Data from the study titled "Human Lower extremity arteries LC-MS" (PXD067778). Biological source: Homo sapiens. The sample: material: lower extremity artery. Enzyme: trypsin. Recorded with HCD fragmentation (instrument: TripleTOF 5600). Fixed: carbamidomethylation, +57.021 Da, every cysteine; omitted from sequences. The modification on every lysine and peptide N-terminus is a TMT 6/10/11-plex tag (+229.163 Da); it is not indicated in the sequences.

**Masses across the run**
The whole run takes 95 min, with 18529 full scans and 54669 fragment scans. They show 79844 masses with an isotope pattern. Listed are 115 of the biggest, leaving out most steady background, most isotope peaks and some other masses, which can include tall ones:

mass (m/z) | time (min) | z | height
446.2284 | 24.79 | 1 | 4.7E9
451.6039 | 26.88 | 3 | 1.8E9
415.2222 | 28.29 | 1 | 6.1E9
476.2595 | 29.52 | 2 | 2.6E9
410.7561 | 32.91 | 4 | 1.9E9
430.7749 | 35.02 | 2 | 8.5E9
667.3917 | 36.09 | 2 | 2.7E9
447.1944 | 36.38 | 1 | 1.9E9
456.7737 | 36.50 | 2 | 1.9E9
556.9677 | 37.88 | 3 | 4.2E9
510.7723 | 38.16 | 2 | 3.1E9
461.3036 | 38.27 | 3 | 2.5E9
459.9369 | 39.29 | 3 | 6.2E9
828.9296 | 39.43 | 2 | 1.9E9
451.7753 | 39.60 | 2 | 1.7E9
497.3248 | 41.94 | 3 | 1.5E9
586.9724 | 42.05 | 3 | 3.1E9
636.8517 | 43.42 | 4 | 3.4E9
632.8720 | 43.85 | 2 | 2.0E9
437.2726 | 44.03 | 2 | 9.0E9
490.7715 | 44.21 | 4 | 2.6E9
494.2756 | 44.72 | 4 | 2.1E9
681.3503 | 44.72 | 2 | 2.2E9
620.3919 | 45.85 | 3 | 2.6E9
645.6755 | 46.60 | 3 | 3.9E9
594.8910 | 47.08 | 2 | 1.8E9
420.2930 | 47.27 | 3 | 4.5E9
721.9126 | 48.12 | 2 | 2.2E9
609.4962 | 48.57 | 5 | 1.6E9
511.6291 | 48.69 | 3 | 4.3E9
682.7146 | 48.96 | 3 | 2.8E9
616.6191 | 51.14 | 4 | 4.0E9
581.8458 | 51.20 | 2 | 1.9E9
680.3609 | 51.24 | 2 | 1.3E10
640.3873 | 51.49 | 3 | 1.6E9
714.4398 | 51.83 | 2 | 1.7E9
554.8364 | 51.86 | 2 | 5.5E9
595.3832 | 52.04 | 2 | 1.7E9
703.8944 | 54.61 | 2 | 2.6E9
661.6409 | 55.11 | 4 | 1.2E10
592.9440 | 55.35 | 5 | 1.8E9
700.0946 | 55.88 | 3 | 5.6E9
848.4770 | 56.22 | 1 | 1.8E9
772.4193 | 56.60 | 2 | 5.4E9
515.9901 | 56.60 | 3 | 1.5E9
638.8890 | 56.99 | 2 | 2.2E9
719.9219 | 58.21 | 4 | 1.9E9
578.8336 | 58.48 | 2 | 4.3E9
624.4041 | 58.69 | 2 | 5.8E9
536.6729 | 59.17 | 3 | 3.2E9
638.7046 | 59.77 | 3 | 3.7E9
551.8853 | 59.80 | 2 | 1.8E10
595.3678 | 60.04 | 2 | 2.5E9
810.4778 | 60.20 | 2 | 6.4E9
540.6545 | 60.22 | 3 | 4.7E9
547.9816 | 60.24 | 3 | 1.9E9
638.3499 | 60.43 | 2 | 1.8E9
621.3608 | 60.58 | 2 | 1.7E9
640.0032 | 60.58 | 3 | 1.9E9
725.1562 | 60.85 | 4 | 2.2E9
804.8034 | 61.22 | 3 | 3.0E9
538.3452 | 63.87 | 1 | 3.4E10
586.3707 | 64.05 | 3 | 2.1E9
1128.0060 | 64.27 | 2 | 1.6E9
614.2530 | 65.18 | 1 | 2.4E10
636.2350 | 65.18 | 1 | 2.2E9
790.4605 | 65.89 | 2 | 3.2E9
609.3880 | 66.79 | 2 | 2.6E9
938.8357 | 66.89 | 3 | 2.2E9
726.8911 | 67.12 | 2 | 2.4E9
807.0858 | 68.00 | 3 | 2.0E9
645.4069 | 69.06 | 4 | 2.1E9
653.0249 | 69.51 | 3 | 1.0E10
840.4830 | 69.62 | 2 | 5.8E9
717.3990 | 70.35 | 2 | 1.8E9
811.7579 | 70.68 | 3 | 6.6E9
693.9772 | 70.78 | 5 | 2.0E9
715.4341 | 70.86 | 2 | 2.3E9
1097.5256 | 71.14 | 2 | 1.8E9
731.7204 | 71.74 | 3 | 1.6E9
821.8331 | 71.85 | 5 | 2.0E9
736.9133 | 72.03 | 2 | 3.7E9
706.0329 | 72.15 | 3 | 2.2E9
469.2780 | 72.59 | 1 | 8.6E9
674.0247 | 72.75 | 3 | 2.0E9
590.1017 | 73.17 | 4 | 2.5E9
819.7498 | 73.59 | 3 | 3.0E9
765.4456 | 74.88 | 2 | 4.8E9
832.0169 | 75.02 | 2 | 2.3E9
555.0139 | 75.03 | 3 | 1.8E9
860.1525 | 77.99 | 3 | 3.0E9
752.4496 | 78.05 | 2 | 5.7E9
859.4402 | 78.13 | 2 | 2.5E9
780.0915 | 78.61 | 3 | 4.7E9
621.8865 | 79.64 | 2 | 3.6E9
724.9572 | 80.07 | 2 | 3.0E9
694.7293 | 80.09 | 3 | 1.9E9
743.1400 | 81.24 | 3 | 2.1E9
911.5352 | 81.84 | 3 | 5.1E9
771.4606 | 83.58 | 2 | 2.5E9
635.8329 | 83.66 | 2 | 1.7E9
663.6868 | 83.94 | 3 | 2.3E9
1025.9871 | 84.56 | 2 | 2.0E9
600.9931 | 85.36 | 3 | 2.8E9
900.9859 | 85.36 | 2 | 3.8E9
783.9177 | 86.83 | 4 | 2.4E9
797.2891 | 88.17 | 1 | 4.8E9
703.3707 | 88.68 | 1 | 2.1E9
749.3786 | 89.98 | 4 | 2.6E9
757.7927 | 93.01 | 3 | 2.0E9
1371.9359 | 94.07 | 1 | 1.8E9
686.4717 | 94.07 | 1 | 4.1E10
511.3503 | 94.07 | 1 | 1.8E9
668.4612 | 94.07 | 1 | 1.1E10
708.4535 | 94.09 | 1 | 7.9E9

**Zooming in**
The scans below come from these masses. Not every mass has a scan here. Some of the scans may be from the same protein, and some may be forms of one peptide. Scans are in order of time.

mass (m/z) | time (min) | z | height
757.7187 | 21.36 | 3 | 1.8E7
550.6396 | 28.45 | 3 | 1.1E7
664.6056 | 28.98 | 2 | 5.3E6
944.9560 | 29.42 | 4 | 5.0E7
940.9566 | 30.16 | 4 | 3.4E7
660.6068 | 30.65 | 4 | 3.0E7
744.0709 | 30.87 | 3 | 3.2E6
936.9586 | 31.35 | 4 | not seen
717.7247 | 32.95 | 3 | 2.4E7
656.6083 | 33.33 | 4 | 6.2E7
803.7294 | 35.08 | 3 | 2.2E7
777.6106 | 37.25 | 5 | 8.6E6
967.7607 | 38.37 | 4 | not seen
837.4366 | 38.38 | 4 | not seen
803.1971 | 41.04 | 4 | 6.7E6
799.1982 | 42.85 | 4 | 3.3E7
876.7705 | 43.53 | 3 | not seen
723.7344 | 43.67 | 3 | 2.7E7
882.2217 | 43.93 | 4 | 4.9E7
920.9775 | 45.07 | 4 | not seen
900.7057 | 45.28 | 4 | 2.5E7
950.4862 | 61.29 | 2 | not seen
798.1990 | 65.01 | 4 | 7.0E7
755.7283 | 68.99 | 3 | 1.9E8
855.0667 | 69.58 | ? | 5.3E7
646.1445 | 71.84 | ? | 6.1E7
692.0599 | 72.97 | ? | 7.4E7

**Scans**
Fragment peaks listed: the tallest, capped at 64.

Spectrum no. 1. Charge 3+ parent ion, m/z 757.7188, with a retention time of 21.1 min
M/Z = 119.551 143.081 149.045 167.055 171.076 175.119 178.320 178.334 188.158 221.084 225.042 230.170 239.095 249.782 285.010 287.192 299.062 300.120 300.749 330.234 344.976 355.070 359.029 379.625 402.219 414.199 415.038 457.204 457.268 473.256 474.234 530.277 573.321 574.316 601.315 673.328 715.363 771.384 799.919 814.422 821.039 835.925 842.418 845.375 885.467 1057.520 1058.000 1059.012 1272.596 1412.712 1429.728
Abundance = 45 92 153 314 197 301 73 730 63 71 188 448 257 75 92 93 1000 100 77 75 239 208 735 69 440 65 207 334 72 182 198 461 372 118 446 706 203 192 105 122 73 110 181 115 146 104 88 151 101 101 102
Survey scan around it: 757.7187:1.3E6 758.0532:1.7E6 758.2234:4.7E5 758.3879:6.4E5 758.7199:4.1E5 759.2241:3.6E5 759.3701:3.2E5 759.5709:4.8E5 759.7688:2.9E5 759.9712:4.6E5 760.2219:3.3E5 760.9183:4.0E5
Best hit: GDAGAP(ox)GAP(ox)GGKGDAGAP(ox)GER
Match probability: 75%
Source protein: Collagen alpha-1(III) chain (COL3A1, P02461), if the peptide is right
Ion assignments: {"y1": 175.119, "y4": 474.234, "y7": 673.328, "y9": 845.375, "y13": 1429.728, "y13(2+)": 715.363, "y16(2+)": 835.925, "b1": 287.192, "b2": 402.219, "b3": 473.256, "b4": 530.277, "b5": 601.315, "b7": 771.384, "b8": 842.418, "b14(2+)": 799.919, "y4-17": 457.204, "y13-17": 1412.712, "a5": 573.321, "a8": 814.422, "P(ox)GE internal": 300.120, "whole tag": 230.170}

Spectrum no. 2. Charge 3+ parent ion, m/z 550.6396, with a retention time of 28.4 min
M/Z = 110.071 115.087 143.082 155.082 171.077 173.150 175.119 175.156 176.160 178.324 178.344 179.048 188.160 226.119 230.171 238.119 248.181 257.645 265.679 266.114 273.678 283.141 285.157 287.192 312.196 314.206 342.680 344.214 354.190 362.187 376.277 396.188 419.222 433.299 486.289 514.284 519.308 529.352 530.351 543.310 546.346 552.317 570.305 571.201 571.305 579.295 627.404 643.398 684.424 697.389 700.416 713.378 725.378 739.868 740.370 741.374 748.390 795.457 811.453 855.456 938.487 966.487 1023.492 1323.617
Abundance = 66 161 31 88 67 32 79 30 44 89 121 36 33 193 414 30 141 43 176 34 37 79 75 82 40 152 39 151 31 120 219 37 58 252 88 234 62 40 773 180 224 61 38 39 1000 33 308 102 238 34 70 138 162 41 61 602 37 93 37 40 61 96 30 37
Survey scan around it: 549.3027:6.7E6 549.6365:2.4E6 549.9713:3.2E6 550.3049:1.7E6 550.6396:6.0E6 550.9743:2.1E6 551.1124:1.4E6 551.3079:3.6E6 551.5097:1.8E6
Best hit: GGP(ox)GGP(ox)GPQGPPGK
Match probability: 75%
Source protein: Collagen alpha-1(III) chain (COL3A1, P02461), if the peptide is right
Ion assignments: {"y1": 376.277, "y2": 433.299, "y3": 530.351, "y3(2+)": 265.679, "y4": 627.404, "y4(2+)": 314.206, "y5": 684.424, "b1": 287.192, "b2": 344.214, "b4": 514.284, "b5": 571.305, "b7": 741.374, "b9": 966.487, "y6-17": 795.457, "a4": 486.289, "a5": 543.310, "a7": 713.378, "a9": 938.487, "GP(ox)-28 internal": 143.082, "GP internal": 155.082, "GP(ox) internal": 171.077, "PQ internal": 226.119, "GPQ internal": 283.141, "P(ox)GPQ internal": 396.188, "whole tag": 230.171}

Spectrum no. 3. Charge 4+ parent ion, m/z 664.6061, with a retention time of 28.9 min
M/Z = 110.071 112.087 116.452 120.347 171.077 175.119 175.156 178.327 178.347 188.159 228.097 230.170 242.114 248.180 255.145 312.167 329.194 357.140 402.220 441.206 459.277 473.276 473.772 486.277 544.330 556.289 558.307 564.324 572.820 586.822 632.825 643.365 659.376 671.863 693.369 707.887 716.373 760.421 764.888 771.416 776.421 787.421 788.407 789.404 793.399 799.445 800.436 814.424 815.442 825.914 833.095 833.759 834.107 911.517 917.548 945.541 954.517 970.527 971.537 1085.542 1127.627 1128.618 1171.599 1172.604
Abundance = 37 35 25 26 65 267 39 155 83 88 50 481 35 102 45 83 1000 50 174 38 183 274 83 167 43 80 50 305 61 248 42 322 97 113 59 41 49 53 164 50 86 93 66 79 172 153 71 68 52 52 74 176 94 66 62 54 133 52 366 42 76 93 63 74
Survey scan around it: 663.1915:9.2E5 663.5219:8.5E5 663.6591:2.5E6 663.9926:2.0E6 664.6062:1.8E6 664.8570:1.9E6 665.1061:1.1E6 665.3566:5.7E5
Best hit: GDKGEP(ox)GGP(ox)GADGVP(ox)GKDGPR
Match probability: 75%
Source protein: Collagen alpha-1(III) chain (COL3A1, P02461), if the peptide is right
Ion assignments: {"y1": 175.119, "y3": 329.194, "y7": 971.537, "y7(2+)": 486.277, "y9": 1127.627, "y9(2+)": 564.324, "b2": 402.220, "b5": 945.541, "b5(2+)": 473.276, "b7(2+)": 558.307, "b8(2+)": 586.822, "b10(2+)": 671.863, "b12(2+)": 764.888, "b13(2+)": 793.399, "b18(3+)": 776.421, "y2-17": 255.145, "y3-17": 312.167, "y7-17": 954.517, "a5": 917.548, "P(ox)G internal": 171.077, "P(ox)GG internal": 228.097, "P(ox)GA internal": 242.114, "GEP(ox)G internal": 357.140, "KGE internal": 544.330, "P(ox)GKD internal": 643.365, "immonium R-17": 112.087, "whole tag": 230.170}

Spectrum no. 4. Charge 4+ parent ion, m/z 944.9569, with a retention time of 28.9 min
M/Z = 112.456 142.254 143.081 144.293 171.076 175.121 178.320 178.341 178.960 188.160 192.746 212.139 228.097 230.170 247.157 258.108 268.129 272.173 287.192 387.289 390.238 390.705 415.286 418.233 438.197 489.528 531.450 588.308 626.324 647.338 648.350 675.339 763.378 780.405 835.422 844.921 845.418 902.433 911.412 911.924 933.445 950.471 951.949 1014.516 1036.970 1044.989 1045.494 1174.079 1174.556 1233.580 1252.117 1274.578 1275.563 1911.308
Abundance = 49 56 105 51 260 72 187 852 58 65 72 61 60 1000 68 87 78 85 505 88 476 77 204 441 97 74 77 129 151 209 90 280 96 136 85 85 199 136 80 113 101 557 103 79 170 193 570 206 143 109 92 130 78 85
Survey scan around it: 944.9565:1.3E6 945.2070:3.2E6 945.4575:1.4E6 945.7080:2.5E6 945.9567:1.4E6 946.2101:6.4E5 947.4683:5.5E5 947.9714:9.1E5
Best hit: GMP(ox)GSP(ox)GGP(ox)GSDGKP(ox)GPP(ox)GSQGESGRP(ox)GP(ox)PGPSGPR
Match probability: 40%
Source protein: Collagen alpha-1(III) chain (COL3A1, P02461), if the peptide is right
Ion assignments: {"y1": 175.121, "y2": 272.173, "y8": 780.405, "y8(2+)": 390.705, "y10": 950.471, "y19(2+)": 911.412, "y22(2+)": 1044.989, "y24(2+)": 1252.117, "b1": 287.192, "b2": 418.233, "b4": 588.308, "b5": 675.339, "b7": 845.418, "b8": 902.433, "b14(2+)": 844.921, "y8-17": 763.378, "y10-17": 933.445, "y13-17": 1233.580, "a2": 390.238, "a5": 647.338, "P(ox)GG internal": 228.097, "P(ox)GS internal": 258.108, "P(ox)GP internal": 268.129, "P(ox)GPP(ox)G internal": 438.197, "whole tag": 230.170}

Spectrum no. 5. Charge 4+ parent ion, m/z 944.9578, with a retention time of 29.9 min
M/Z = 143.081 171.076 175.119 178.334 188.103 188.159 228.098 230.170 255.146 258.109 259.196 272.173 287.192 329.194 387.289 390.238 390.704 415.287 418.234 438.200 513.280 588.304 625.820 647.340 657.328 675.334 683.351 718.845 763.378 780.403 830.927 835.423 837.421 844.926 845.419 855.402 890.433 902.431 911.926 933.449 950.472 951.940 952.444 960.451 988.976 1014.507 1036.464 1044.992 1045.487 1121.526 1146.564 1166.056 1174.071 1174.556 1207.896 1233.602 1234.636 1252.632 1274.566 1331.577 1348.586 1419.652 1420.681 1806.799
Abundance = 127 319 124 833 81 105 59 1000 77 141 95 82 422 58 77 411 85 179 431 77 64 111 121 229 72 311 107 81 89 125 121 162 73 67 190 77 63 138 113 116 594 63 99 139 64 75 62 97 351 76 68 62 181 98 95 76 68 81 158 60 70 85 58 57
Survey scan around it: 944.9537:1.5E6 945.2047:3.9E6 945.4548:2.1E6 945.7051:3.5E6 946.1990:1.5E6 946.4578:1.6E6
Best hit: GMP(ox)GSP(ox)GGP(ox)GSDGKP(ox)GP(ox)PGSQGESGRP(ox)GPP(ox)GPSGPR
Match probability: 75%
Source protein: Collagen alpha-1(III) chain (COL3A1, P02461), if the peptide is right
Ion assignments: {"y1": 175.119, "y2": 272.173, "y3": 329.194, "y5": 513.280, "y7": 683.351, "y8": 780.403, "y8(2+)": 390.704, "y9": 837.421, "y10": 950.472, "y13(2+)": 625.820, "y15(2+)": 718.845, "y22(2+)": 1044.992, "b1": 287.192, "b2": 418.234, "b4": 588.304, "b5": 675.334, "b8": 902.431, "b12": 1274.566, "b13": 1331.577, "b14(2+)": 844.926, "y2-17": 255.146, "y8-17": 763.378, "y10-17": 933.449, "y12-17": 1146.564, "y13-17": 1233.602, "y15-17": 1419.652, "b5-18": 657.328, "a1": 259.196, "a2": 390.238, "a5": 647.340, "P(ox)G-28 internal": 143.081, "P(ox)G internal": 171.076, "P(ox)GG internal": 228.098, "P(ox)GS internal": 258.109, "GK internal": 415.287, "P(ox)GP(ox)PG internal": 438.200, "whole tag": 230.170}

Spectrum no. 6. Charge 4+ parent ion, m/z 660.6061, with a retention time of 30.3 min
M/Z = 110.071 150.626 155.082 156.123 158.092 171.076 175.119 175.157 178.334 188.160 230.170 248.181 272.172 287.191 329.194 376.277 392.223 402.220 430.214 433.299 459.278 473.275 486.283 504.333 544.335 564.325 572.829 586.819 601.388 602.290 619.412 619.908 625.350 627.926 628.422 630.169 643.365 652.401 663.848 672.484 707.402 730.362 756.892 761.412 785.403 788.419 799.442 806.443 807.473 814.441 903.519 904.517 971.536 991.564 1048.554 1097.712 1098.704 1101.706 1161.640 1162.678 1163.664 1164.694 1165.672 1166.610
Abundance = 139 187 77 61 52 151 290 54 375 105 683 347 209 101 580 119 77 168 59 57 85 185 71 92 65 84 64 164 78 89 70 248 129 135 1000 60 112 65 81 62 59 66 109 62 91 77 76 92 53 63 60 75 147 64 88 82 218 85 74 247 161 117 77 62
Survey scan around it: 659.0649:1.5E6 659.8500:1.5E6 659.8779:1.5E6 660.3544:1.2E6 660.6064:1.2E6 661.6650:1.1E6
Best hit: GDKGEP(ox)GGPGADGVP(ox)GKDGPR
Match probability: 65%
Source protein: Collagen alpha-1(III) chain (COL3A1, P02461), if the peptide is right
Ion assignments: {"y1": 175.119, "y2": 272.172, "y3": 329.194, "y7": 971.536, "y7(2+)": 486.283, "y9(2+)": 564.325, "b1": 287.191, "b2": 402.220, "b5(2+)": 473.275, "b8(2+)": 586.819, "b12(2+)": 756.892, "b13(2+)": 785.403, "y1-17": 158.092, "P(ox)GKD internal": 643.365, "whole tag": 230.170}

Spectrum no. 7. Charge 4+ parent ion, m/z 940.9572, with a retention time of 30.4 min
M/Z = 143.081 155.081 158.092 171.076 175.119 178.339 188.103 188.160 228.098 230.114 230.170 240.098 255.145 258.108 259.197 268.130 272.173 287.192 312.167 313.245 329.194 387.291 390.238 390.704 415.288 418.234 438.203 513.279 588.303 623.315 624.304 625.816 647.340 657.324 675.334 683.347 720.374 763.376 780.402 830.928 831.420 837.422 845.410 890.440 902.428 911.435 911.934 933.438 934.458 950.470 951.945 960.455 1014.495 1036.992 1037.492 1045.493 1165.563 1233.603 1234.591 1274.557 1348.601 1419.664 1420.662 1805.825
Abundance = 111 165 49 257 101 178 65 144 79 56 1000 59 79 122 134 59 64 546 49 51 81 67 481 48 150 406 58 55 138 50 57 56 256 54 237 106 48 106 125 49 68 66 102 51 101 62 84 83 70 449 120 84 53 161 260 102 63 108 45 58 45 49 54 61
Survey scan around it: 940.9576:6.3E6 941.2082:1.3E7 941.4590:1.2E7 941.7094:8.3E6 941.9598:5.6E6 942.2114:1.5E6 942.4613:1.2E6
Best hit: GMP(ox)GSP(ox)GGP(ox)GSDGKPGPP(ox)GSQGESGRP(ox)GPP(ox)GPSGPR
Match probability: 50%
Close rivals: GMP(ox)GSP(ox)GGP(ox)GSDGKP(ox)GPPGSQGESGRP(ox)GPP(ox)GPSGPR [20%]
Source protein: Collagen alpha-1(III) chain (COL3A1, P02461), if the peptide is right
Ion assignments for the first candidate: {"y1": 175.119, "y2": 272.173, "y3": 329.194, "y5": 513.279, "y7": 683.347, "y8": 780.402, "y8(2+)": 390.704, "y9": 837.422, "y10": 950.470, "y13(2+)": 625.816, "y19(2+)": 911.435, "y22(2+)": 1036.992, "b1": 287.192, "b2": 418.234, "b4": 588.303, "b5": 675.334, "b7": 845.410, "b8": 902.428, "b12": 1274.557, "y1-17": 158.092, "y2-17": 255.145, "y3-17": 312.167, "y8-17": 763.376, "y10-17": 933.438, "y13-17": 1233.603, "y15-17": 1419.664, "b5-18": 657.324, "a1": 259.197, "a2": 390.238, "a5": 647.340, "P(ox)G-28 internal": 143.081, "PG internal": 155.081, "P(ox)G internal": 171.076, "P(ox)GG internal": 228.098, "P(ox)GS-18 internal": 240.098, "P(ox)GS internal": 258.108, "GPP(ox) internal": 268.130, "GK-28 internal": 387.291, "GK internal": 415.288, "P(ox)GPP(ox)G internal": 438.203, "whole tag": 230.170, "y19(2+) 13C": 911.934, "y22(2+) 13C": 1037.492, "y15-17 13C": 1420.662}

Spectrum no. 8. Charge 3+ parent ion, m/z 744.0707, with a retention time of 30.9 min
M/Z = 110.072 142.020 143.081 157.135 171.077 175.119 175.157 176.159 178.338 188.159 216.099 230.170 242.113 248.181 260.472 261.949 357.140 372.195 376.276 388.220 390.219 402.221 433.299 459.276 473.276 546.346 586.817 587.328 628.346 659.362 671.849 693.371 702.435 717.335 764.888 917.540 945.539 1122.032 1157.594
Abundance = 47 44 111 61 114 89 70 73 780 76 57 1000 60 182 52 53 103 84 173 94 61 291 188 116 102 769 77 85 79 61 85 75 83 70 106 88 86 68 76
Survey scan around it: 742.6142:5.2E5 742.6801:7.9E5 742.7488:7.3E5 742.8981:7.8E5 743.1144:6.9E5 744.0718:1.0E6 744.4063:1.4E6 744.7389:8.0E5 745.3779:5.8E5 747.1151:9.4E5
Best hit: GDKGEP(ox)GGP(ox)GADGVP(ox)GK
Match probability: 60%
Source protein: Collagen alpha-1(III) chain (COL3A1, P02461), if the peptide is right
Ion assignments: {"y1": 376.276, "y2": 433.299, "y3": 546.346, "y5": 702.435, "b2": 402.221, "b5": 945.539, "b5(2+)": 473.276, "b8(2+)": 586.817, "b10(2+)": 671.849, "b12(2+)": 764.888, "P(ox)GA internal": 242.113, "GEP(ox)G internal": 357.140, "DKGE internal": 659.362, "whole tag": 230.170}

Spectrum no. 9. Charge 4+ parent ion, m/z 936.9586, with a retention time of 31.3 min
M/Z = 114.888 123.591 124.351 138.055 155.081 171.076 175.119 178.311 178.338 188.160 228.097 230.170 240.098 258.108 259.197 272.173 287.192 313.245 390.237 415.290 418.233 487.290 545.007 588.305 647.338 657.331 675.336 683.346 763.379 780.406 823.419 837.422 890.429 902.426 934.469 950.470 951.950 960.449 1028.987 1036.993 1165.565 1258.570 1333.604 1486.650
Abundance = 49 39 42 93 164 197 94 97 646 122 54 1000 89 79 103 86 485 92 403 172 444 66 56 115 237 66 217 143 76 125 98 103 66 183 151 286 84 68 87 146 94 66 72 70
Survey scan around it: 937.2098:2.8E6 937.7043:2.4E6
Best hit: GMP(ox)GSP(ox)GGPGSDGKP(ox)GPPGSQGESGRP(ox)GPP(ox)GPSGPR
Match probability: 20%
Close rivals: GMP(ox)GSP(ox)GGPGSDGKP(ox)GPP(ox)GSQGESGRPGPP(ox)GPSGPR [10%]; GMP(ox)GSP(ox)GGPGSDGKPGPP(ox)GSQGESGRP(ox)GPP(ox)GPSGPR [5%]
Source protein: Collagen alpha-1(III) chain (COL3A1, P02461), if the peptide is right
Ion assignments for the first candidate: {"y1": 175.119, "y2": 272.173, "y7": 683.346, "y8": 780.406, "y9": 837.422, "y10": 950.470, "y20(2+)": 951.950, "y22(2+)": 1036.993, "b1": 287.192, "b2": 418.233, "b4": 588.305, "b5": 675.336, "b8": 902.426, "b12": 1258.570, "y8-17": 763.379, "b5-18": 657.331, "a1": 259.197, "a2": 390.237, "a5": 647.338, "GP internal": 155.081, "P(ox)G internal": 171.076, "P(ox)GG internal": 228.097, "P(ox)GS-18 internal": 240.098, "P(ox)GS internal": 258.108, "GK internal": 415.290, "whole tag": 230.170}

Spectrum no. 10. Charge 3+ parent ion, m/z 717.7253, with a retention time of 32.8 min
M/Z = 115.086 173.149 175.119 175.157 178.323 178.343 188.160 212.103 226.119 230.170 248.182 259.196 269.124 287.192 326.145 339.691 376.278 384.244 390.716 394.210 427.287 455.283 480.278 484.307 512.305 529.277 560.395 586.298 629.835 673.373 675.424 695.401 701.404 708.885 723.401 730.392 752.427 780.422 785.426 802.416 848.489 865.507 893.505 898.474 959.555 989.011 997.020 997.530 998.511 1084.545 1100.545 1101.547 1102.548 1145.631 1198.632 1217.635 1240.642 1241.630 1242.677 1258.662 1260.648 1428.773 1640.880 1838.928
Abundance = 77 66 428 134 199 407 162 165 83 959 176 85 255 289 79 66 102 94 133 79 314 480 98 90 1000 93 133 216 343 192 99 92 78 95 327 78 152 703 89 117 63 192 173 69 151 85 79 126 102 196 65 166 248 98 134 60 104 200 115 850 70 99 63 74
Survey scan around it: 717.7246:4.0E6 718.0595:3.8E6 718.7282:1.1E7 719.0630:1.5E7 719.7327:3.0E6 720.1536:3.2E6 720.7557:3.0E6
Best hit: GPAGPNGIP(ox)GEKGP(ox)AGER
Match probability: 75%
Source protein: Collagen alpha-1(III) chain (COL3A1, P02461), if the peptide is right
Ion assignments: {"y1": 175.119, "y7": 959.555, "y7(2+)": 480.278, "y10": 1258.662, "y10(2+)": 629.835, "y12": 1428.773, "b1": 287.192, "b2": 384.244, "b3": 455.283, "b4": 512.305, "b6": 723.401, "b7": 780.422, "b8": 893.505, "y10-18": 1240.642, "y10-17": 1241.630, "a1": 259.196, "a3": 427.287, "a4": 484.307, "a6": 695.401, "a7": 752.427, "a8": 865.507, "PN internal": 212.103, "PAG internal": 226.119, "GPN internal": 269.124, "GPNG internal": 326.145, "whole tag": 230.170}

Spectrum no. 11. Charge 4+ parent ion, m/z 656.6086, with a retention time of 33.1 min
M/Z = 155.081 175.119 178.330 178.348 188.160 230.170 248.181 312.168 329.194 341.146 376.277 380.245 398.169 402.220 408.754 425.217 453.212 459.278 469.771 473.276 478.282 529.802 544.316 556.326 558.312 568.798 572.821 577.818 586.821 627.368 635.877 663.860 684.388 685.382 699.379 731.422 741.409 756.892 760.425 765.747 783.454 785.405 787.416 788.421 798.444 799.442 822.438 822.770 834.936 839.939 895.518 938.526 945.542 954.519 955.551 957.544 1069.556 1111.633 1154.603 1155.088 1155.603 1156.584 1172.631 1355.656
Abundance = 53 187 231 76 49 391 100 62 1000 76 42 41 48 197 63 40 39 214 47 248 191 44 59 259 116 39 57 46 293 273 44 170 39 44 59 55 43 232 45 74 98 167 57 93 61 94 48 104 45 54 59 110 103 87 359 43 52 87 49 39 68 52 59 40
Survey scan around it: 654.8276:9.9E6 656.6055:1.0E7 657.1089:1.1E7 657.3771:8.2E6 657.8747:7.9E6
Best hit: GDKGEP(ox)GGPGADGVPGKDGPR
Match probability: 90%
Source protein: Collagen alpha-1(III) chain (COL3A1, P02461)
Ion assignments: {"y1": 175.119, "y3": 329.194, "y7": 955.551, "y7(2+)": 478.282, "y9": 1111.633, "y9(2+)": 556.326, "y16(2+)": 839.939, "y19(3+)": 741.409, "b2": 402.220, "b3(2+)": 380.245, "b4(2+)": 408.754, "b5": 945.542, "b5(2+)": 473.276, "b6(2+)": 529.802, "b7(2+)": 558.312, "b8": 1172.631, "b8(2+)": 586.821, "b10(2+)": 663.860, "b11(2+)": 699.379, "b12(2+)": 756.892, "b13(2+)": 785.405, "b14(2+)": 834.936, "b18(3+)": 765.747, "y3-17": 312.168, "y7-17": 938.526, "y7-17(2+)": 469.771, "b8-17": 1155.603, "b8-18(2+)": 577.818, "GP internal": 155.081, "PGAD internal": 341.146, "PGADG internal": 398.169, "P(ox)GGPGA internal": 453.212, "PGKD internal": 627.368, "PGKDG internal": 684.388, "whole tag": 230.170}

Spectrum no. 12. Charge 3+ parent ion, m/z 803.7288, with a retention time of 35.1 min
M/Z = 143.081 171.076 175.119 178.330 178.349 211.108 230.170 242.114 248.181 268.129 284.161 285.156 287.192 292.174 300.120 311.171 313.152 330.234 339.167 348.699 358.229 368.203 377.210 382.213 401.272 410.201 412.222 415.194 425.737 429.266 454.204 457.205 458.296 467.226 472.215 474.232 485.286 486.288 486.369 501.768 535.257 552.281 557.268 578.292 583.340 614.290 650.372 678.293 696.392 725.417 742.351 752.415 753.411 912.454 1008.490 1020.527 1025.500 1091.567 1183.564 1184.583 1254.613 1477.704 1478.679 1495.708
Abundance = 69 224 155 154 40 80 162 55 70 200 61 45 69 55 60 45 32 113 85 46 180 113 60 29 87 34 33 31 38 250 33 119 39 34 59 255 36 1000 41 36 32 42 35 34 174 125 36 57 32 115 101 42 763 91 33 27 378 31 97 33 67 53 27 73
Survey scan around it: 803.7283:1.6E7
Best hit: GAAGPP(ox)GPP(ox)GAAGTP(ox)GLQGM(ox)P(ox)GER
Match probability: 75%
Source protein: Collagen alpha-1(III) chain (COL3A1, P02461), if the peptide is right
Ion assignments: {"y1": 175.119, "y4": 474.232, "y6": 678.293, "b1": 287.192, "b2": 358.229, "b3": 429.266, "b4": 486.288, "b5": 583.340, "b6": 696.392, "b7": 753.411, "b10": 1020.527, "b11": 1091.567, "y4-17": 457.205, "y5-64": 557.268, "y6-64": 614.290, "y7-64": 742.351, "y9-64": 912.454, "y10-64": 1025.500, "y12-64": 1183.564, "y13-64": 1254.613, "y16-64": 1495.708, "a2": 330.234, "a3": 401.272, "a4": 458.296, "a7": 725.417, "AA internal": 143.081, "P(ox)G internal": 171.076, "PP(ox) internal": 211.108, "P(ox)GA internal": 242.114, "GPP(ox) internal": 268.129, "P(ox)GL internal": 284.161, "P(ox)GE internal": 300.120, "P(ox)GAA internal": 313.152, "AGPP(ox) internal": 339.167, "PP(ox)GAA internal": 410.201, "P(ox)GLQ internal": 412.222, "PP(ox)GAAG internal": 467.226, "whole tag": 230.170}

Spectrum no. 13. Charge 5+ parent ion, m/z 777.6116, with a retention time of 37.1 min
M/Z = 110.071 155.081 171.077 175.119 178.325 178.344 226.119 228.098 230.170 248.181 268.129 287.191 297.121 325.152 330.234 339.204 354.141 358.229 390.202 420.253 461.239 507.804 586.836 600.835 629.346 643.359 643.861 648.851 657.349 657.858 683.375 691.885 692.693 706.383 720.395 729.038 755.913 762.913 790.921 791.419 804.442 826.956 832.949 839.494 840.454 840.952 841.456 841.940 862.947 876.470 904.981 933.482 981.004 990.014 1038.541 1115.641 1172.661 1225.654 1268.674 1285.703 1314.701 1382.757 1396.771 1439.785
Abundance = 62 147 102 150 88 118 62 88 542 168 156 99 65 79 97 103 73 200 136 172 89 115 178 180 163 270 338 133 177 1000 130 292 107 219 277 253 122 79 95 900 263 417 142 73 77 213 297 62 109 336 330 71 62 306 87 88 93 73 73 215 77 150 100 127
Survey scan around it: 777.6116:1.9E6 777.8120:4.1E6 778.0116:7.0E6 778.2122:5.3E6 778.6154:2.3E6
Best hit: GAP(ox)GEKGEGGPP(ox)GVAGPP(ox)GGSGPAGPP(ox)GP(ox)QGVKGER
Match probability: 70%
Source protein: Collagen alpha-1(III) chain (COL3A1, P02461), if the peptide is right
Ion assignments: {"y1": 175.119, "y8": 1115.641, "y9": 1172.661, "y9(2+)": 586.836, "y10": 1285.703, "y10(2+)": 643.359, "y11": 1382.757, "y11(2+)": 691.885, "y12": 1439.785, "y12(2+)": 720.395, "y13(2+)": 755.913, "y14(2+)": 804.442, "y15(2+)": 832.949, "y18(2+)": 933.482, "y19(2+)": 990.014, "y20(3+)": 692.693, "b1": 287.191, "b2": 358.229, "b5": 657.349, "b6(2+)": 507.804, "b8(2+)": 600.835, "b9(2+)": 629.346, "b10": 1314.701, "b10(2+)": 657.858, "b11(2+)": 706.383, "b12(2+)": 762.913, "b13(2+)": 791.419, "b14(2+)": 840.952, "b15(2+)": 876.470, "b16(2+)": 904.981, "b19(2+)": 1038.541, "y10-17": 1268.674, "y11-17(2+)": 683.375, "y19-18(2+)": 981.004, "b10-18(2+)": 648.851, "a2": 330.234, "GP internal": 155.081, "P(ox)G internal": 171.077, "AGP internal": 226.119, "P(ox)GG internal": 228.098, "GPP(ox) internal": 268.129, "GGPP(ox) internal": 325.152, "whole tag": 230.170, "y10(2+) 13C": 643.861, "b14(2+) 13C": 841.456}

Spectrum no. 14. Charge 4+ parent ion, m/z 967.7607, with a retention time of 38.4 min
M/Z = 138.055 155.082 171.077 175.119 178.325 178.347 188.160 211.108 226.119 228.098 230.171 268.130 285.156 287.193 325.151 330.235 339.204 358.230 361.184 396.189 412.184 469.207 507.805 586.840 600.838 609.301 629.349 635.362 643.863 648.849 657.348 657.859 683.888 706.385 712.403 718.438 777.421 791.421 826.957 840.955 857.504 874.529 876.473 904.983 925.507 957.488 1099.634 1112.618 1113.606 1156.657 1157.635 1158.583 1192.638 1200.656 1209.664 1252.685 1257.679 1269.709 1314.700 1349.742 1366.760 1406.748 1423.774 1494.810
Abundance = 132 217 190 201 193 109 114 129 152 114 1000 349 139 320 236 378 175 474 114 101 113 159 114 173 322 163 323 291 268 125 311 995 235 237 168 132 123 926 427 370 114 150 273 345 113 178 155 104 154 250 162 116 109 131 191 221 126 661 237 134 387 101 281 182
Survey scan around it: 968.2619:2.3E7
Best hit: GAP(ox)GEKGEGGPP(ox)GVAGPP(ox)GGSGPAGPP(ox)GPQGVKGER
Match probability: 70%
Source protein: Collagen alpha-1(III) chain (COL3A1, P02461), if the peptide is right
Ion assignments: {"y1": 175.119, "y3": 361.184, "y4": 718.438, "y6": 874.529, "y8": 1099.634, "y9": 1156.657, "y10": 1269.709, "y10(2+)": 635.362, "y11": 1366.760, "y11(2+)": 683.888, "y12": 1423.774, "y12(2+)": 712.403, "y13": 1494.810, "y18(2+)": 925.507, "b1": 287.193, "b2": 358.230, "b5": 657.348, "b6(2+)": 507.805, "b8": 1200.656, "b8(2+)": 600.838, "b9": 1257.679, "b9(2+)": 629.349, "b10": 1314.700, "b10(2+)": 657.859, "b11(2+)": 706.385, "b13(2+)": 791.421, "b14(2+)": 840.955, "b15(2+)": 876.473, "b16(2+)": 904.983, "y6-17": 857.504, "y10-17": 1252.685, "y11-17": 1349.742, "y12-17": 1406.748, "b10-18(2+)": 648.849, "a2": 330.235, "GP internal": 155.082, "P(ox)G internal": 171.077, "PP(ox) internal": 211.108, "PQ internal": 226.119, "P(ox)GG internal": 228.098, "GPP(ox) internal": 268.130, "QGV internal": 285.156, "GGPP(ox) internal": 325.151, "P(ox)GPQ internal": 396.189, "PP(ox)GGS internal": 412.184, "PP(ox)GGSG internal": 469.207, "whole tag": 230.171}

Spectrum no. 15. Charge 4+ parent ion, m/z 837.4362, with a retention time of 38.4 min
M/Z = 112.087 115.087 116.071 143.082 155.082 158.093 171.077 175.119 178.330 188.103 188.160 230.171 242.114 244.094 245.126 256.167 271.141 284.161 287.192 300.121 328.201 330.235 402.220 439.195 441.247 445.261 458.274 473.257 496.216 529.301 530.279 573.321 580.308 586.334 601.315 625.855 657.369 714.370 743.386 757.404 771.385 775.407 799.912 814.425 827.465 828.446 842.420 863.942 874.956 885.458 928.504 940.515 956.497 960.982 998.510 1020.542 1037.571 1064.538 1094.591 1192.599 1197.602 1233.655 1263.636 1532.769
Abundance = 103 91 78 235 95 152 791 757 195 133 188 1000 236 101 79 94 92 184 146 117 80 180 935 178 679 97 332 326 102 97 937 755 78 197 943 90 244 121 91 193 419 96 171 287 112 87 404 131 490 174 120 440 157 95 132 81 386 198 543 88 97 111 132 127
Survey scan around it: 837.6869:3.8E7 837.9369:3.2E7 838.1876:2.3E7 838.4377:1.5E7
Best hit: GDAGAP(ox)GAP(ox)GGKGDAGAP(ox)GERGPP(ox)GLAGAP(ox)GLR
Match probability: 75%
Source protein: Collagen alpha-1(III) chain (COL3A1, P02461), if the peptide is right
Ion assignments: {"y1": 175.119, "y4": 458.274, "y6": 586.334, "y7": 657.369, "y9": 827.465, "y10": 940.515, "y11": 1037.571, "y12": 1094.591, "y13(2+)": 625.855, "y16(2+)": 775.407, "y19(2+)": 874.956, "y21(2+)": 960.982, "b1": 287.192, "b2": 402.220, "b3": 473.257, "b4": 530.279, "b5": 601.315, "b6": 714.370, "b7": 771.385, "b8": 842.420, "b14(2+)": 799.912, "b16(2+)": 863.942, "y1-17": 158.093, "y3-17": 328.201, "y4-17": 441.247, "y11-17": 1020.542, "y16-17": 1532.769, "a3": 445.261, "a5": 573.321, "a7": 743.386, "a8": 814.425, "P(ox)G-28 internal": 143.082, "GP internal": 155.082, "P(ox)G internal": 171.077, "GAP(ox) internal": 242.114, "DAG internal": 244.094, "P(ox)GL internal": 284.161, "P(ox)GE internal": 300.121, "P(ox)GGKGD internal": 757.404, "immonium R-17": 112.087, "whole tag": 230.171}

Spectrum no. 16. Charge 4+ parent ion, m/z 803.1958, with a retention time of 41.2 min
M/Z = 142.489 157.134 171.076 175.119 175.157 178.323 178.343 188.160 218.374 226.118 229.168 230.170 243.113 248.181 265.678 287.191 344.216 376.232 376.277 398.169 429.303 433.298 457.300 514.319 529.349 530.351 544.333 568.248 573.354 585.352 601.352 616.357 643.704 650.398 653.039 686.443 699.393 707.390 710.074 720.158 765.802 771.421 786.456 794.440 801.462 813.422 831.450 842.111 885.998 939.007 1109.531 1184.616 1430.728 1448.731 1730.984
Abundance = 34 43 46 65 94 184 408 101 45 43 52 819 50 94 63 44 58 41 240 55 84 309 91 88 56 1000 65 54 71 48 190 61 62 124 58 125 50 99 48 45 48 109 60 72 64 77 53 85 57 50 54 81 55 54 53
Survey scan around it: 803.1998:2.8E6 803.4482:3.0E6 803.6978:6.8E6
Best hit: GGLGSP(ox)GPKGDKGEP(ox)GGP(ox)GADGVPGK
Match probability: 65%
Source protein: Collagen alpha-1(III) chain (COL3A1, P02461), if the peptide is right
Ion assignments: {"y1": 376.277, "y2": 433.298, "y3": 530.351, "y3(2+)": 265.678, "y5": 686.443, "y6": 801.462, "b1": 287.191, "b2": 344.216, "b3": 457.300, "b4": 514.319, "b5": 601.352, "b7": 771.421, "b11(2+)": 699.393, "b21(3+)": 842.111, "a3": 429.303, "a5": 573.354, "P(ox)G internal": 171.076, "P(ox)GGP(ox)G internal": 398.169, "KGE internal": 544.333, "whole tag": 230.170}

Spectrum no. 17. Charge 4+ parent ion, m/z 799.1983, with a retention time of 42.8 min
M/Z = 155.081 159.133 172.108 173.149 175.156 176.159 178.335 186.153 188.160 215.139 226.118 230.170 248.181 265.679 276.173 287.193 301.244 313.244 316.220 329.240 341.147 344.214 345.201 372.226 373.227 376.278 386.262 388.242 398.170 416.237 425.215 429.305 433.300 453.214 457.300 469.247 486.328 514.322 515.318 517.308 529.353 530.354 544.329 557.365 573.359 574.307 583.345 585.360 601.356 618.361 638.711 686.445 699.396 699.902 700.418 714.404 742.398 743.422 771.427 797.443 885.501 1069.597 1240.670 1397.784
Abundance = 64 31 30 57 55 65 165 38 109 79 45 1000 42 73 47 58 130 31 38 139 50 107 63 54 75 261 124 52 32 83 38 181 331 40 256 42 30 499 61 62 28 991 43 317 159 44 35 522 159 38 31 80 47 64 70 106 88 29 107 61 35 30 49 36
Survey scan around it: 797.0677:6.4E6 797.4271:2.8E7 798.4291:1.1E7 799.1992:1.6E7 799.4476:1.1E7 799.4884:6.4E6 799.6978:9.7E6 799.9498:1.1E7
Best hit: GGLGSP(ox)GPKGDKGEP(ox)GGPGADGVPGK
Match probability: 20%
Close rivals: GGLGSP(ox)GPKGDKGEPGGP(ox)GADGVPGK [20%]
Source protein: Collagen alpha-1(III) chain (COL3A1, P02461), if the peptide is right
Ion assignments for the first candidate: {"y1": 376.278, "y2": 433.300, "y3": 530.354, "y3(2+)": 265.679, "y5": 686.445, "b1": 287.193, "b2": 344.214, "b3": 457.300, "b4": 514.322, "b5": 601.356, "b6": 714.404, "b7": 771.427, "b11": 1397.784, "b11(2+)": 699.396, "b5-18": 583.345, "a2": 316.220, "a3": 429.305, "a4": 486.328, "a5": 573.359, "GP internal": 155.081, "PGA internal": 226.118, "PGAD internal": 341.147, "PGADG internal": 398.170, "P(ox)GGPGA internal": 453.214, "KGE internal": 544.329, "P(ox)GPKGD internal": 797.443, "whole tag": 230.170, "b11(2+) 13C": 699.902}

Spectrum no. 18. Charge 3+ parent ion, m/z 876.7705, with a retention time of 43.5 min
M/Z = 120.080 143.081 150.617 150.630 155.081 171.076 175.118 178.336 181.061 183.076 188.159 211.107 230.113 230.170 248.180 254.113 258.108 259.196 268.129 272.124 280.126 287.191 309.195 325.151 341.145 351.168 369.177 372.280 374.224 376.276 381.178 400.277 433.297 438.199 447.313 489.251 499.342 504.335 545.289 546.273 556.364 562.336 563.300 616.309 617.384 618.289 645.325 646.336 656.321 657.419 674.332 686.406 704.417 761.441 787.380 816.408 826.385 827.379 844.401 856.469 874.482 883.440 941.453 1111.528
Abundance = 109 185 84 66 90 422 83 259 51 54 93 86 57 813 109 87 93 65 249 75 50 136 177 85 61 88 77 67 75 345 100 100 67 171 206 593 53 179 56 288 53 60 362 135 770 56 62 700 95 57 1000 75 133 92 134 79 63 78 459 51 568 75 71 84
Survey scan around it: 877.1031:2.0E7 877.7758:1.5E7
Best hit: GSDGQP(ox)GPP(ox)GPP(ox)GTAGFP(ox)GSP(ox)GAK
Match probability: 70%
Source protein: Collagen alpha-1(III) chain (COL3A1, P02461), if the peptide is right
Ion assignments: {"y1": 376.276, "y2": 447.313, "y3": 504.335, "y4": 617.384, "y4(2+)": 309.195, "y5": 704.417, "y6": 761.441, "y7": 874.482, "b1": 287.191, "b2": 374.224, "b3": 489.251, "b4": 546.273, "b5": 674.332, "b6": 787.380, "b7": 844.401, "b8": 941.453, "b10": 1111.528, "y5-18": 686.406, "y7-18": 856.469, "b5-18": 656.321, "b7-18": 826.385, "b7-17": 827.379, "a1": 259.196, "a5": 646.336, "a7": 816.408, "P(ox)G-28 internal": 143.081, "GP internal": 155.081, "P(ox)G internal": 171.076, "PP(ox) internal": 211.107, "GTA internal": 230.113, "P(ox)GT-18 internal": 254.113, "P(ox)GS internal": 258.108, "P(ox)GP internal": 268.129, "P(ox)GT internal": 272.124, "GPP(ox)G internal": 325.151, "PP(ox)GT internal": 369.177, "P(ox)GPP(ox) internal": 381.178, "P(ox)GPP(ox)G internal": 438.199, "immonium F": 120.080, "whole tag": 230.170}

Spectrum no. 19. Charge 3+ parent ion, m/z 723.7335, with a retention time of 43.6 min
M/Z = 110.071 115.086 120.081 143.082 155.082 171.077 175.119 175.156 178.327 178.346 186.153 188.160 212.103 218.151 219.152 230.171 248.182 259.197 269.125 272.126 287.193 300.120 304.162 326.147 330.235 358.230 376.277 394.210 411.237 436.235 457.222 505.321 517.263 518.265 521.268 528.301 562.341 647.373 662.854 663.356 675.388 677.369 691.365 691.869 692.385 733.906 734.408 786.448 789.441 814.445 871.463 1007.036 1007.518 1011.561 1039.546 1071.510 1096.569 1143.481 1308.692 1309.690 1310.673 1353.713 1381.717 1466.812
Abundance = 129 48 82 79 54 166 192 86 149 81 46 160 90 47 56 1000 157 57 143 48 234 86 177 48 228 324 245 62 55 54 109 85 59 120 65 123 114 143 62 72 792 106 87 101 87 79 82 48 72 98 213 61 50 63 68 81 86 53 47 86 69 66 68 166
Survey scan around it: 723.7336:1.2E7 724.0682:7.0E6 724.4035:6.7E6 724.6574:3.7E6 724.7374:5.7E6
Best hit: GAP(ox)GFRGPAGPNGIP(ox)GEK
Match probability: 75%
Source protein: Collagen alpha-1(III) chain (COL3A1, P02461), if the peptide is right
Ion assignments: {"y1": 376.277, "y2": 505.321, "y3": 562.341, "y4": 675.388, "b1": 287.193, "b2": 358.230, "b4": 528.301, "b12(2+)": 662.854, "b13": 1381.717, "b13(2+)": 691.365, "b6-17": 814.445, "b7-17": 871.463, "b7-17(2+)": 436.235, "b10-17": 1096.569, "a1": 259.197, "a2": 330.235, "GPN internal": 269.125, "P(ox)GE internal": 300.120, "GPNG internal": 326.147, "immonium F": 120.081, "whole tag": 230.171, "b12(2+) 13C": 663.356, "b13(2+) 13C": 691.869}

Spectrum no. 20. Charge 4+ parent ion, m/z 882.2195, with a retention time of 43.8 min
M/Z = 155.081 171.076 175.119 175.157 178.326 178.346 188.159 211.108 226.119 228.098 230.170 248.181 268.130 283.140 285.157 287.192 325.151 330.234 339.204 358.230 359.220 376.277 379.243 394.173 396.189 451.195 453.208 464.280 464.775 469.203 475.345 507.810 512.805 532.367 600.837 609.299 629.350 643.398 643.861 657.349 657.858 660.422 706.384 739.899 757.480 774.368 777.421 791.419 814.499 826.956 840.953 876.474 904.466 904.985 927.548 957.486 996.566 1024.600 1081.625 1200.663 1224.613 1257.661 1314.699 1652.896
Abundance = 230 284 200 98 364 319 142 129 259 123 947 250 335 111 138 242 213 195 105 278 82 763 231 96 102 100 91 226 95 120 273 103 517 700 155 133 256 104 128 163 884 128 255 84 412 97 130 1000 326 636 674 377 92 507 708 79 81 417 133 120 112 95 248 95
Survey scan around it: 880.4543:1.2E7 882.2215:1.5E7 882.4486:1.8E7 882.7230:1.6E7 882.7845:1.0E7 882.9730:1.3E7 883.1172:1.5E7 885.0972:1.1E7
Best hit: GAP(ox)GEKGEGGPP(ox)GVAGPP(ox)GGSGPAGPP(ox)GPQGVK
Match probability: 65%
Source protein: Collagen alpha-1(III) chain (COL3A1, P02461), if the peptide is right
Ion assignments: {"y1": 376.277, "y2": 475.345, "y3": 532.367, "y4": 660.422, "y5": 757.480, "y5(2+)": 379.243, "y6": 814.499, "y7": 927.548, "y7(2+)": 464.280, "y8": 1024.600, "y8(2+)": 512.805, "y9": 1081.625, "b1": 287.192, "b2": 358.230, "b8": 1200.663, "b8(2+)": 600.837, "b9(2+)": 629.350, "b10": 1314.699, "b10(2+)": 657.858, "b11(2+)": 706.384, "b13(2+)": 791.419, "b14(2+)": 840.953, "b15(2+)": 876.474, "b16(2+)": 904.985, "y4-17": 643.398, "a2": 330.234, "GP internal": 155.081, "P(ox)G internal": 171.076, "PP(ox) internal": 211.108, "PQ internal": 226.119, "P(ox)GG internal": 228.098, "GPP(ox) internal": 268.130, "GPQ internal": 283.140, "QGV internal": 285.157, "GGPP(ox) internal": 325.151, "P(ox)GPQ internal": 396.189, "P(ox)GPQG internal": 453.208, "PP(ox)GGSG internal": 469.203, "whole tag": 230.170}

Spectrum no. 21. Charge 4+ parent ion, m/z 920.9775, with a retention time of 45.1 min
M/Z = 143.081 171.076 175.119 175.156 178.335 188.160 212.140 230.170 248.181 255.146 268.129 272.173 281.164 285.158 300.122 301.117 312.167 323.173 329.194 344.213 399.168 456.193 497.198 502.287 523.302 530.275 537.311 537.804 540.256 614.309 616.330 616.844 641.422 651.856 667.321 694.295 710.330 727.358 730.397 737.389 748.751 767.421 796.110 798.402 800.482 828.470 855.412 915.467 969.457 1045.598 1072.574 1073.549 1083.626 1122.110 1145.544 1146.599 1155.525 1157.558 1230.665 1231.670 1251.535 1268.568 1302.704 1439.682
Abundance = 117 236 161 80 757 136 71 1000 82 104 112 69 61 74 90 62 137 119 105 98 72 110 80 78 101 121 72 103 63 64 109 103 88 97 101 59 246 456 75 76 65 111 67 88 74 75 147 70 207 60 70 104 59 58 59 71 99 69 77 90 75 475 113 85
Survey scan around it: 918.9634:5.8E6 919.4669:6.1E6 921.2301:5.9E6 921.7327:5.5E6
Best hit: NGEKGETGAP(ox)GLKGENGLP(ox)GENGAP(ox)GPMGPR
Match probability: 65%
Source protein: Collagen alpha-1(III) chain (COL3A1, P02461), if the peptide is right
Ion assignments: {"y1": 175.119, "y2": 272.173, "y3": 329.194, "y6": 614.309, "y7": 727.358, "y8": 798.402, "y9": 855.412, "y10": 969.457, "y12": 1155.525, "y13": 1268.568, "b1": 344.213, "b3": 530.275, "b6(2+)": 537.311, "b8": 1231.670, "b8(2+)": 616.330, "b9": 1302.704, "b9(2+)": 651.856, "b16(2+)": 1122.110, "b17(3+)": 767.421, "y2-17": 255.146, "y3-17": 312.167, "y5-17": 540.256, "y7-17": 710.330, "y13-17": 1251.535, "a3": 502.287, "P(ox)G-28 internal": 143.081, "P(ox)G internal": 171.076, "P(ox)GP internal": 268.129, "NGL internal": 285.158, "P(ox)GE internal": 300.122, "GEN internal": 301.117, "P(ox)GPM internal": 399.168, "P(ox)GPMG internal": 456.193, "P(ox)GLK internal": 641.422, "whole tag": 230.170}

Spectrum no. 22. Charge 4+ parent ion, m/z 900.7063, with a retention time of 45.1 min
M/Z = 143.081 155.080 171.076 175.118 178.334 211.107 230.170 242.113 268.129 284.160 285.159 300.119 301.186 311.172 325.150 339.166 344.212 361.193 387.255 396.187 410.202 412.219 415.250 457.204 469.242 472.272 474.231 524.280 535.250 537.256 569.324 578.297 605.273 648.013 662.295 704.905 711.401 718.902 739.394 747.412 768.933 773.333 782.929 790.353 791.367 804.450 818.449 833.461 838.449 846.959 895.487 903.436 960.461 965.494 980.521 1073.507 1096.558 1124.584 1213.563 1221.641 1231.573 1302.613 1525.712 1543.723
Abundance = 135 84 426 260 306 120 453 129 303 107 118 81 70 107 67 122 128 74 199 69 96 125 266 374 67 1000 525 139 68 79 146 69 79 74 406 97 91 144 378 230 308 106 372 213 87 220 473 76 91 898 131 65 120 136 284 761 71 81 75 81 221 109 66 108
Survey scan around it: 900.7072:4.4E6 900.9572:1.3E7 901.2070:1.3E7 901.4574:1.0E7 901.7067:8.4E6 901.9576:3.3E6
Best hit: GGAGPP(ox)GPEGGKGAAGPP(ox)GPP(ox)GAAGTP(ox)GLQGMP(ox)GER
Match probability: 70%
Source protein: Collagen alpha-1(III) chain (COL3A1, P02461), if the peptide is right
Ion assignments: {"y1": 175.118, "y4": 474.231, "y5": 605.273, "y6": 662.295, "y7": 790.353, "y8": 903.436, "y9": 960.461, "y10": 1073.507, "y10(2+)": 537.256, "y12": 1231.573, "y13": 1302.613, "y16": 1543.723, "b2": 344.212, "b3": 415.250, "b4": 472.272, "b5": 569.324, "b7": 739.394, "b9": 965.494, "b12(2+)": 718.902, "b13(2+)": 747.412, "b14(2+)": 782.929, "b15(2+)": 818.449, "b16(2+)": 846.959, "b17(2+)": 895.487, "b19(2+)": 980.521, "y4-17": 457.204, "y7-17": 773.333, "y12-18": 1213.563, "y16-18": 1525.712, "b16-17(2+)": 838.449, "a3": 387.255, "a7": 711.401, "AA internal": 143.081, "GP internal": 155.080, "P(ox)G internal": 171.076, "PP(ox) internal": 211.107, "P(ox)GA internal": 242.113, "GPP(ox) internal": 268.129, "P(ox)GL internal": 284.160, "P(ox)GE internal": 300.119, "GPP(ox)G internal": 325.150, "AGPP(ox) internal": 339.166, "PP(ox)GAA internal": 410.202, "P(ox)GLQ internal": 412.219, "P(ox)GLQG internal": 469.242, "PP(ox)GPP(ox)G internal": 535.250, "whole tag": 230.170}

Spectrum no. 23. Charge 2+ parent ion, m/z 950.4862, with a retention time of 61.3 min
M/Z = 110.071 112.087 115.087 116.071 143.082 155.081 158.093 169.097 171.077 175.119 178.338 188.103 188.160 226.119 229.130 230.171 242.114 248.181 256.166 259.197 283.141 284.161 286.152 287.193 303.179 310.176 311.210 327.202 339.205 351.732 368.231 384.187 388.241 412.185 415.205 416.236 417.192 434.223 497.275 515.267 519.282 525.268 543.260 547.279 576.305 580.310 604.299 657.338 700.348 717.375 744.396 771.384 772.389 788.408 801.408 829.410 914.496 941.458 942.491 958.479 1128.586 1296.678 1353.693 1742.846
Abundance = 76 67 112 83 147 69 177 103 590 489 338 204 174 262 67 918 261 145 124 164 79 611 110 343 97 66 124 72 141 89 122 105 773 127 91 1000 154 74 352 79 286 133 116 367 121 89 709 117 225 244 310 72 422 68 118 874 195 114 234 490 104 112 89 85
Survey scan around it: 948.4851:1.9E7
Best hit: GEMGPAGIP(ox)GAP(ox)GLMGAR
Match probability: 65%
Close rivals: GEMGPAGIP(ox)GAPGLM(ox)GAR [30%]
Source protein: Collagen alpha-1(III) chain (COL3A1, P02461)
Ion assignments for the first candidate: {"y1": 175.119, "y3": 303.179, "y4": 434.223, "y7": 717.375, "y8": 788.408, "y10": 958.479, "y12": 1128.586, "y14": 1296.678, "b1": 287.193, "b2": 416.236, "b3": 547.279, "b4": 604.299, "b6": 772.389, "b7": 829.410, "b8": 942.491, "y1-17": 158.093, "y2-17": 229.130, "y3-17": 286.152, "y4-17": 417.192, "y7-17": 700.348, "y8-17": 771.384, "y10-17": 941.458, "a1": 259.197, "a2": 388.241, "a3": 519.282, "a4": 576.305, "a6": 744.396, "a8": 914.496, "P(ox)G-28 internal": 143.082, "GP internal": 155.081, "PA internal": 169.097, "P(ox)G internal": 171.077, "GPA internal": 226.119, "P(ox)GA internal": 242.114, "GPAG internal": 283.141, "GIP(ox) internal": 284.161, "PAGI internal": 339.205, "P(ox)GAP(ox)G internal": 412.185, "P(ox)GLM internal": 415.205, "P(ox)GAP(ox)GL internal": 525.268, "P(ox)GLMGA internal": 543.260, "immonium R-17": 112.087, "whole tag": 230.171}

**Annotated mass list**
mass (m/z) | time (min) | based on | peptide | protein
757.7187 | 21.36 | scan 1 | GDAGAP(ox)GAP(ox)GGKGDAGAP(ox)GER (uncertain) | COL3A1, if the peptide is right
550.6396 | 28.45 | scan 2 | GGP(ox)GGP(ox)GPQGPPGK (uncertain) | COL3A1, if the peptide is right
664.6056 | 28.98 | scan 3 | GDKGEP(ox)GGP(ox)GADGVP(ox)GKDGPR (uncertain) | COL3A1, if the peptide is right
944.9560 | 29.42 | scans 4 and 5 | GMP(ox)GSP(ox)GGP(ox)GSDGKP(ox)GP(ox)PGSQGESGRP(ox)GPP(ox)GPSGPR (uncertain) | COL3A1, if the peptide is right
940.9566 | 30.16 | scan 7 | GMP(ox)GSP(ox)GGP(ox)GSDGKPGPP(ox)GSQGESGRP(ox)GPP(ox)GPSGPR (uncertain) | COL3A1, if the peptide is right
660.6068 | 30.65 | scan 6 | GDKGEP(ox)GGPGADGVP(ox)GKDGPR (uncertain) | COL3A1, if the peptide is right
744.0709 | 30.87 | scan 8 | GDKGEP(ox)GGP(ox)GADGVP(ox)GK (uncertain) | COL3A1, if the peptide is right
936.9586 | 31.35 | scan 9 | GMP(ox)GSP(ox)GGPGSDGKP(ox)GPPGSQGESGRP(ox)GPP(ox)GPSGPR (only a guess) | COL3A1, if the peptide is right
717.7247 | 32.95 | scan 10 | GPAGPNGIP(ox)GEKGP(ox)AGER (uncertain) | COL3A1, if the peptide is right
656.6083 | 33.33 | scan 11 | GDKGEP(ox)GGPGADGVPGKDGPR | COL3A1
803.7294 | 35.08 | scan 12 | GAAGPP(ox)GPP(ox)GAAGTP(ox)GLQGM(ox)P(ox)GER (uncertain) | COL3A1, if the peptide is right
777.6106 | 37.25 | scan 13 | GAP(ox)GEKGEGGPP(ox)GVAGPP(ox)GGSGPAGPP(ox)GP(ox)QGVKGER (uncertain) | COL3A1, if the peptide is right
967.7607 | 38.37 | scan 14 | GAP(ox)GEKGEGGPP(ox)GVAGPP(ox)GGSGPAGPP(ox)GPQGVKGER (uncertain) | COL3A1, if the peptide is right
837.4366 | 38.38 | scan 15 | GDAGAP(ox)GAP(ox)GGKGDAGAP(ox)GERGPP(ox)GLAGAP(ox)GLR (uncertain) | COL3A1, if the peptide is right
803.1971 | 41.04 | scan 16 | GGLGSP(ox)GPKGDKGEP(ox)GGP(ox)GADGVPGK (uncertain) | COL3A1, if the peptide is right
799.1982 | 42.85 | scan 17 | GGLGSP(ox)GPKGDKGEP(ox)GGPGADGVPGK (only a guess) | COL3A1, if the peptide is right
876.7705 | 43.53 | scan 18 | GSDGQP(ox)GPP(ox)GPP(ox)GTAGFP(ox)GSP(ox)GAK (uncertain) | COL3A1, if the peptide is right
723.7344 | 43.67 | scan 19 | GAP(ox)GFRGPAGPNGIP(ox)GEK (uncertain) | COL3A1, if the peptide is right
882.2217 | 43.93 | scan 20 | GAP(ox)GEKGEGGPP(ox)GVAGPP(ox)GGSGPAGPP(ox)GPQGVK (uncertain) | COL3A1, if the peptide is right
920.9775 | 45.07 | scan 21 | NGEKGETGAP(ox)GLKGENGLP(ox)GENGAP(ox)GPMGPR (uncertain) | COL3A1, if the peptide is right
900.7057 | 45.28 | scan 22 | GGAGPP(ox)GPEGGKGAAGPP(ox)GPP(ox)GAAGTP(ox)GLQGMP(ox)GER (uncertain) | COL3A1, if the peptide is right
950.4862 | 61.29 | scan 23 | GEMGPAGIP(ox)GAP(ox)GLMGAR (site uncertain) | COL3A1
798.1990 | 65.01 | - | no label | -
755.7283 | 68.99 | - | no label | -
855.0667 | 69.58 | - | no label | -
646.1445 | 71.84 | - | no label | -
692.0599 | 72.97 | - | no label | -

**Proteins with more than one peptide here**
- Scans 11 and 23: 2 peptides of Collagen alpha-1(III) chain (COL3A1, P02461). These scans cover residues 396-413 and 741-761 of its 1466 residues. Scans 1, 2, 3, 4, 5, 6, 7, 8, 9, 10, 12, 13, 14, 15, 16, 17, 18, 19, 20, 21 and 22 may belong here too.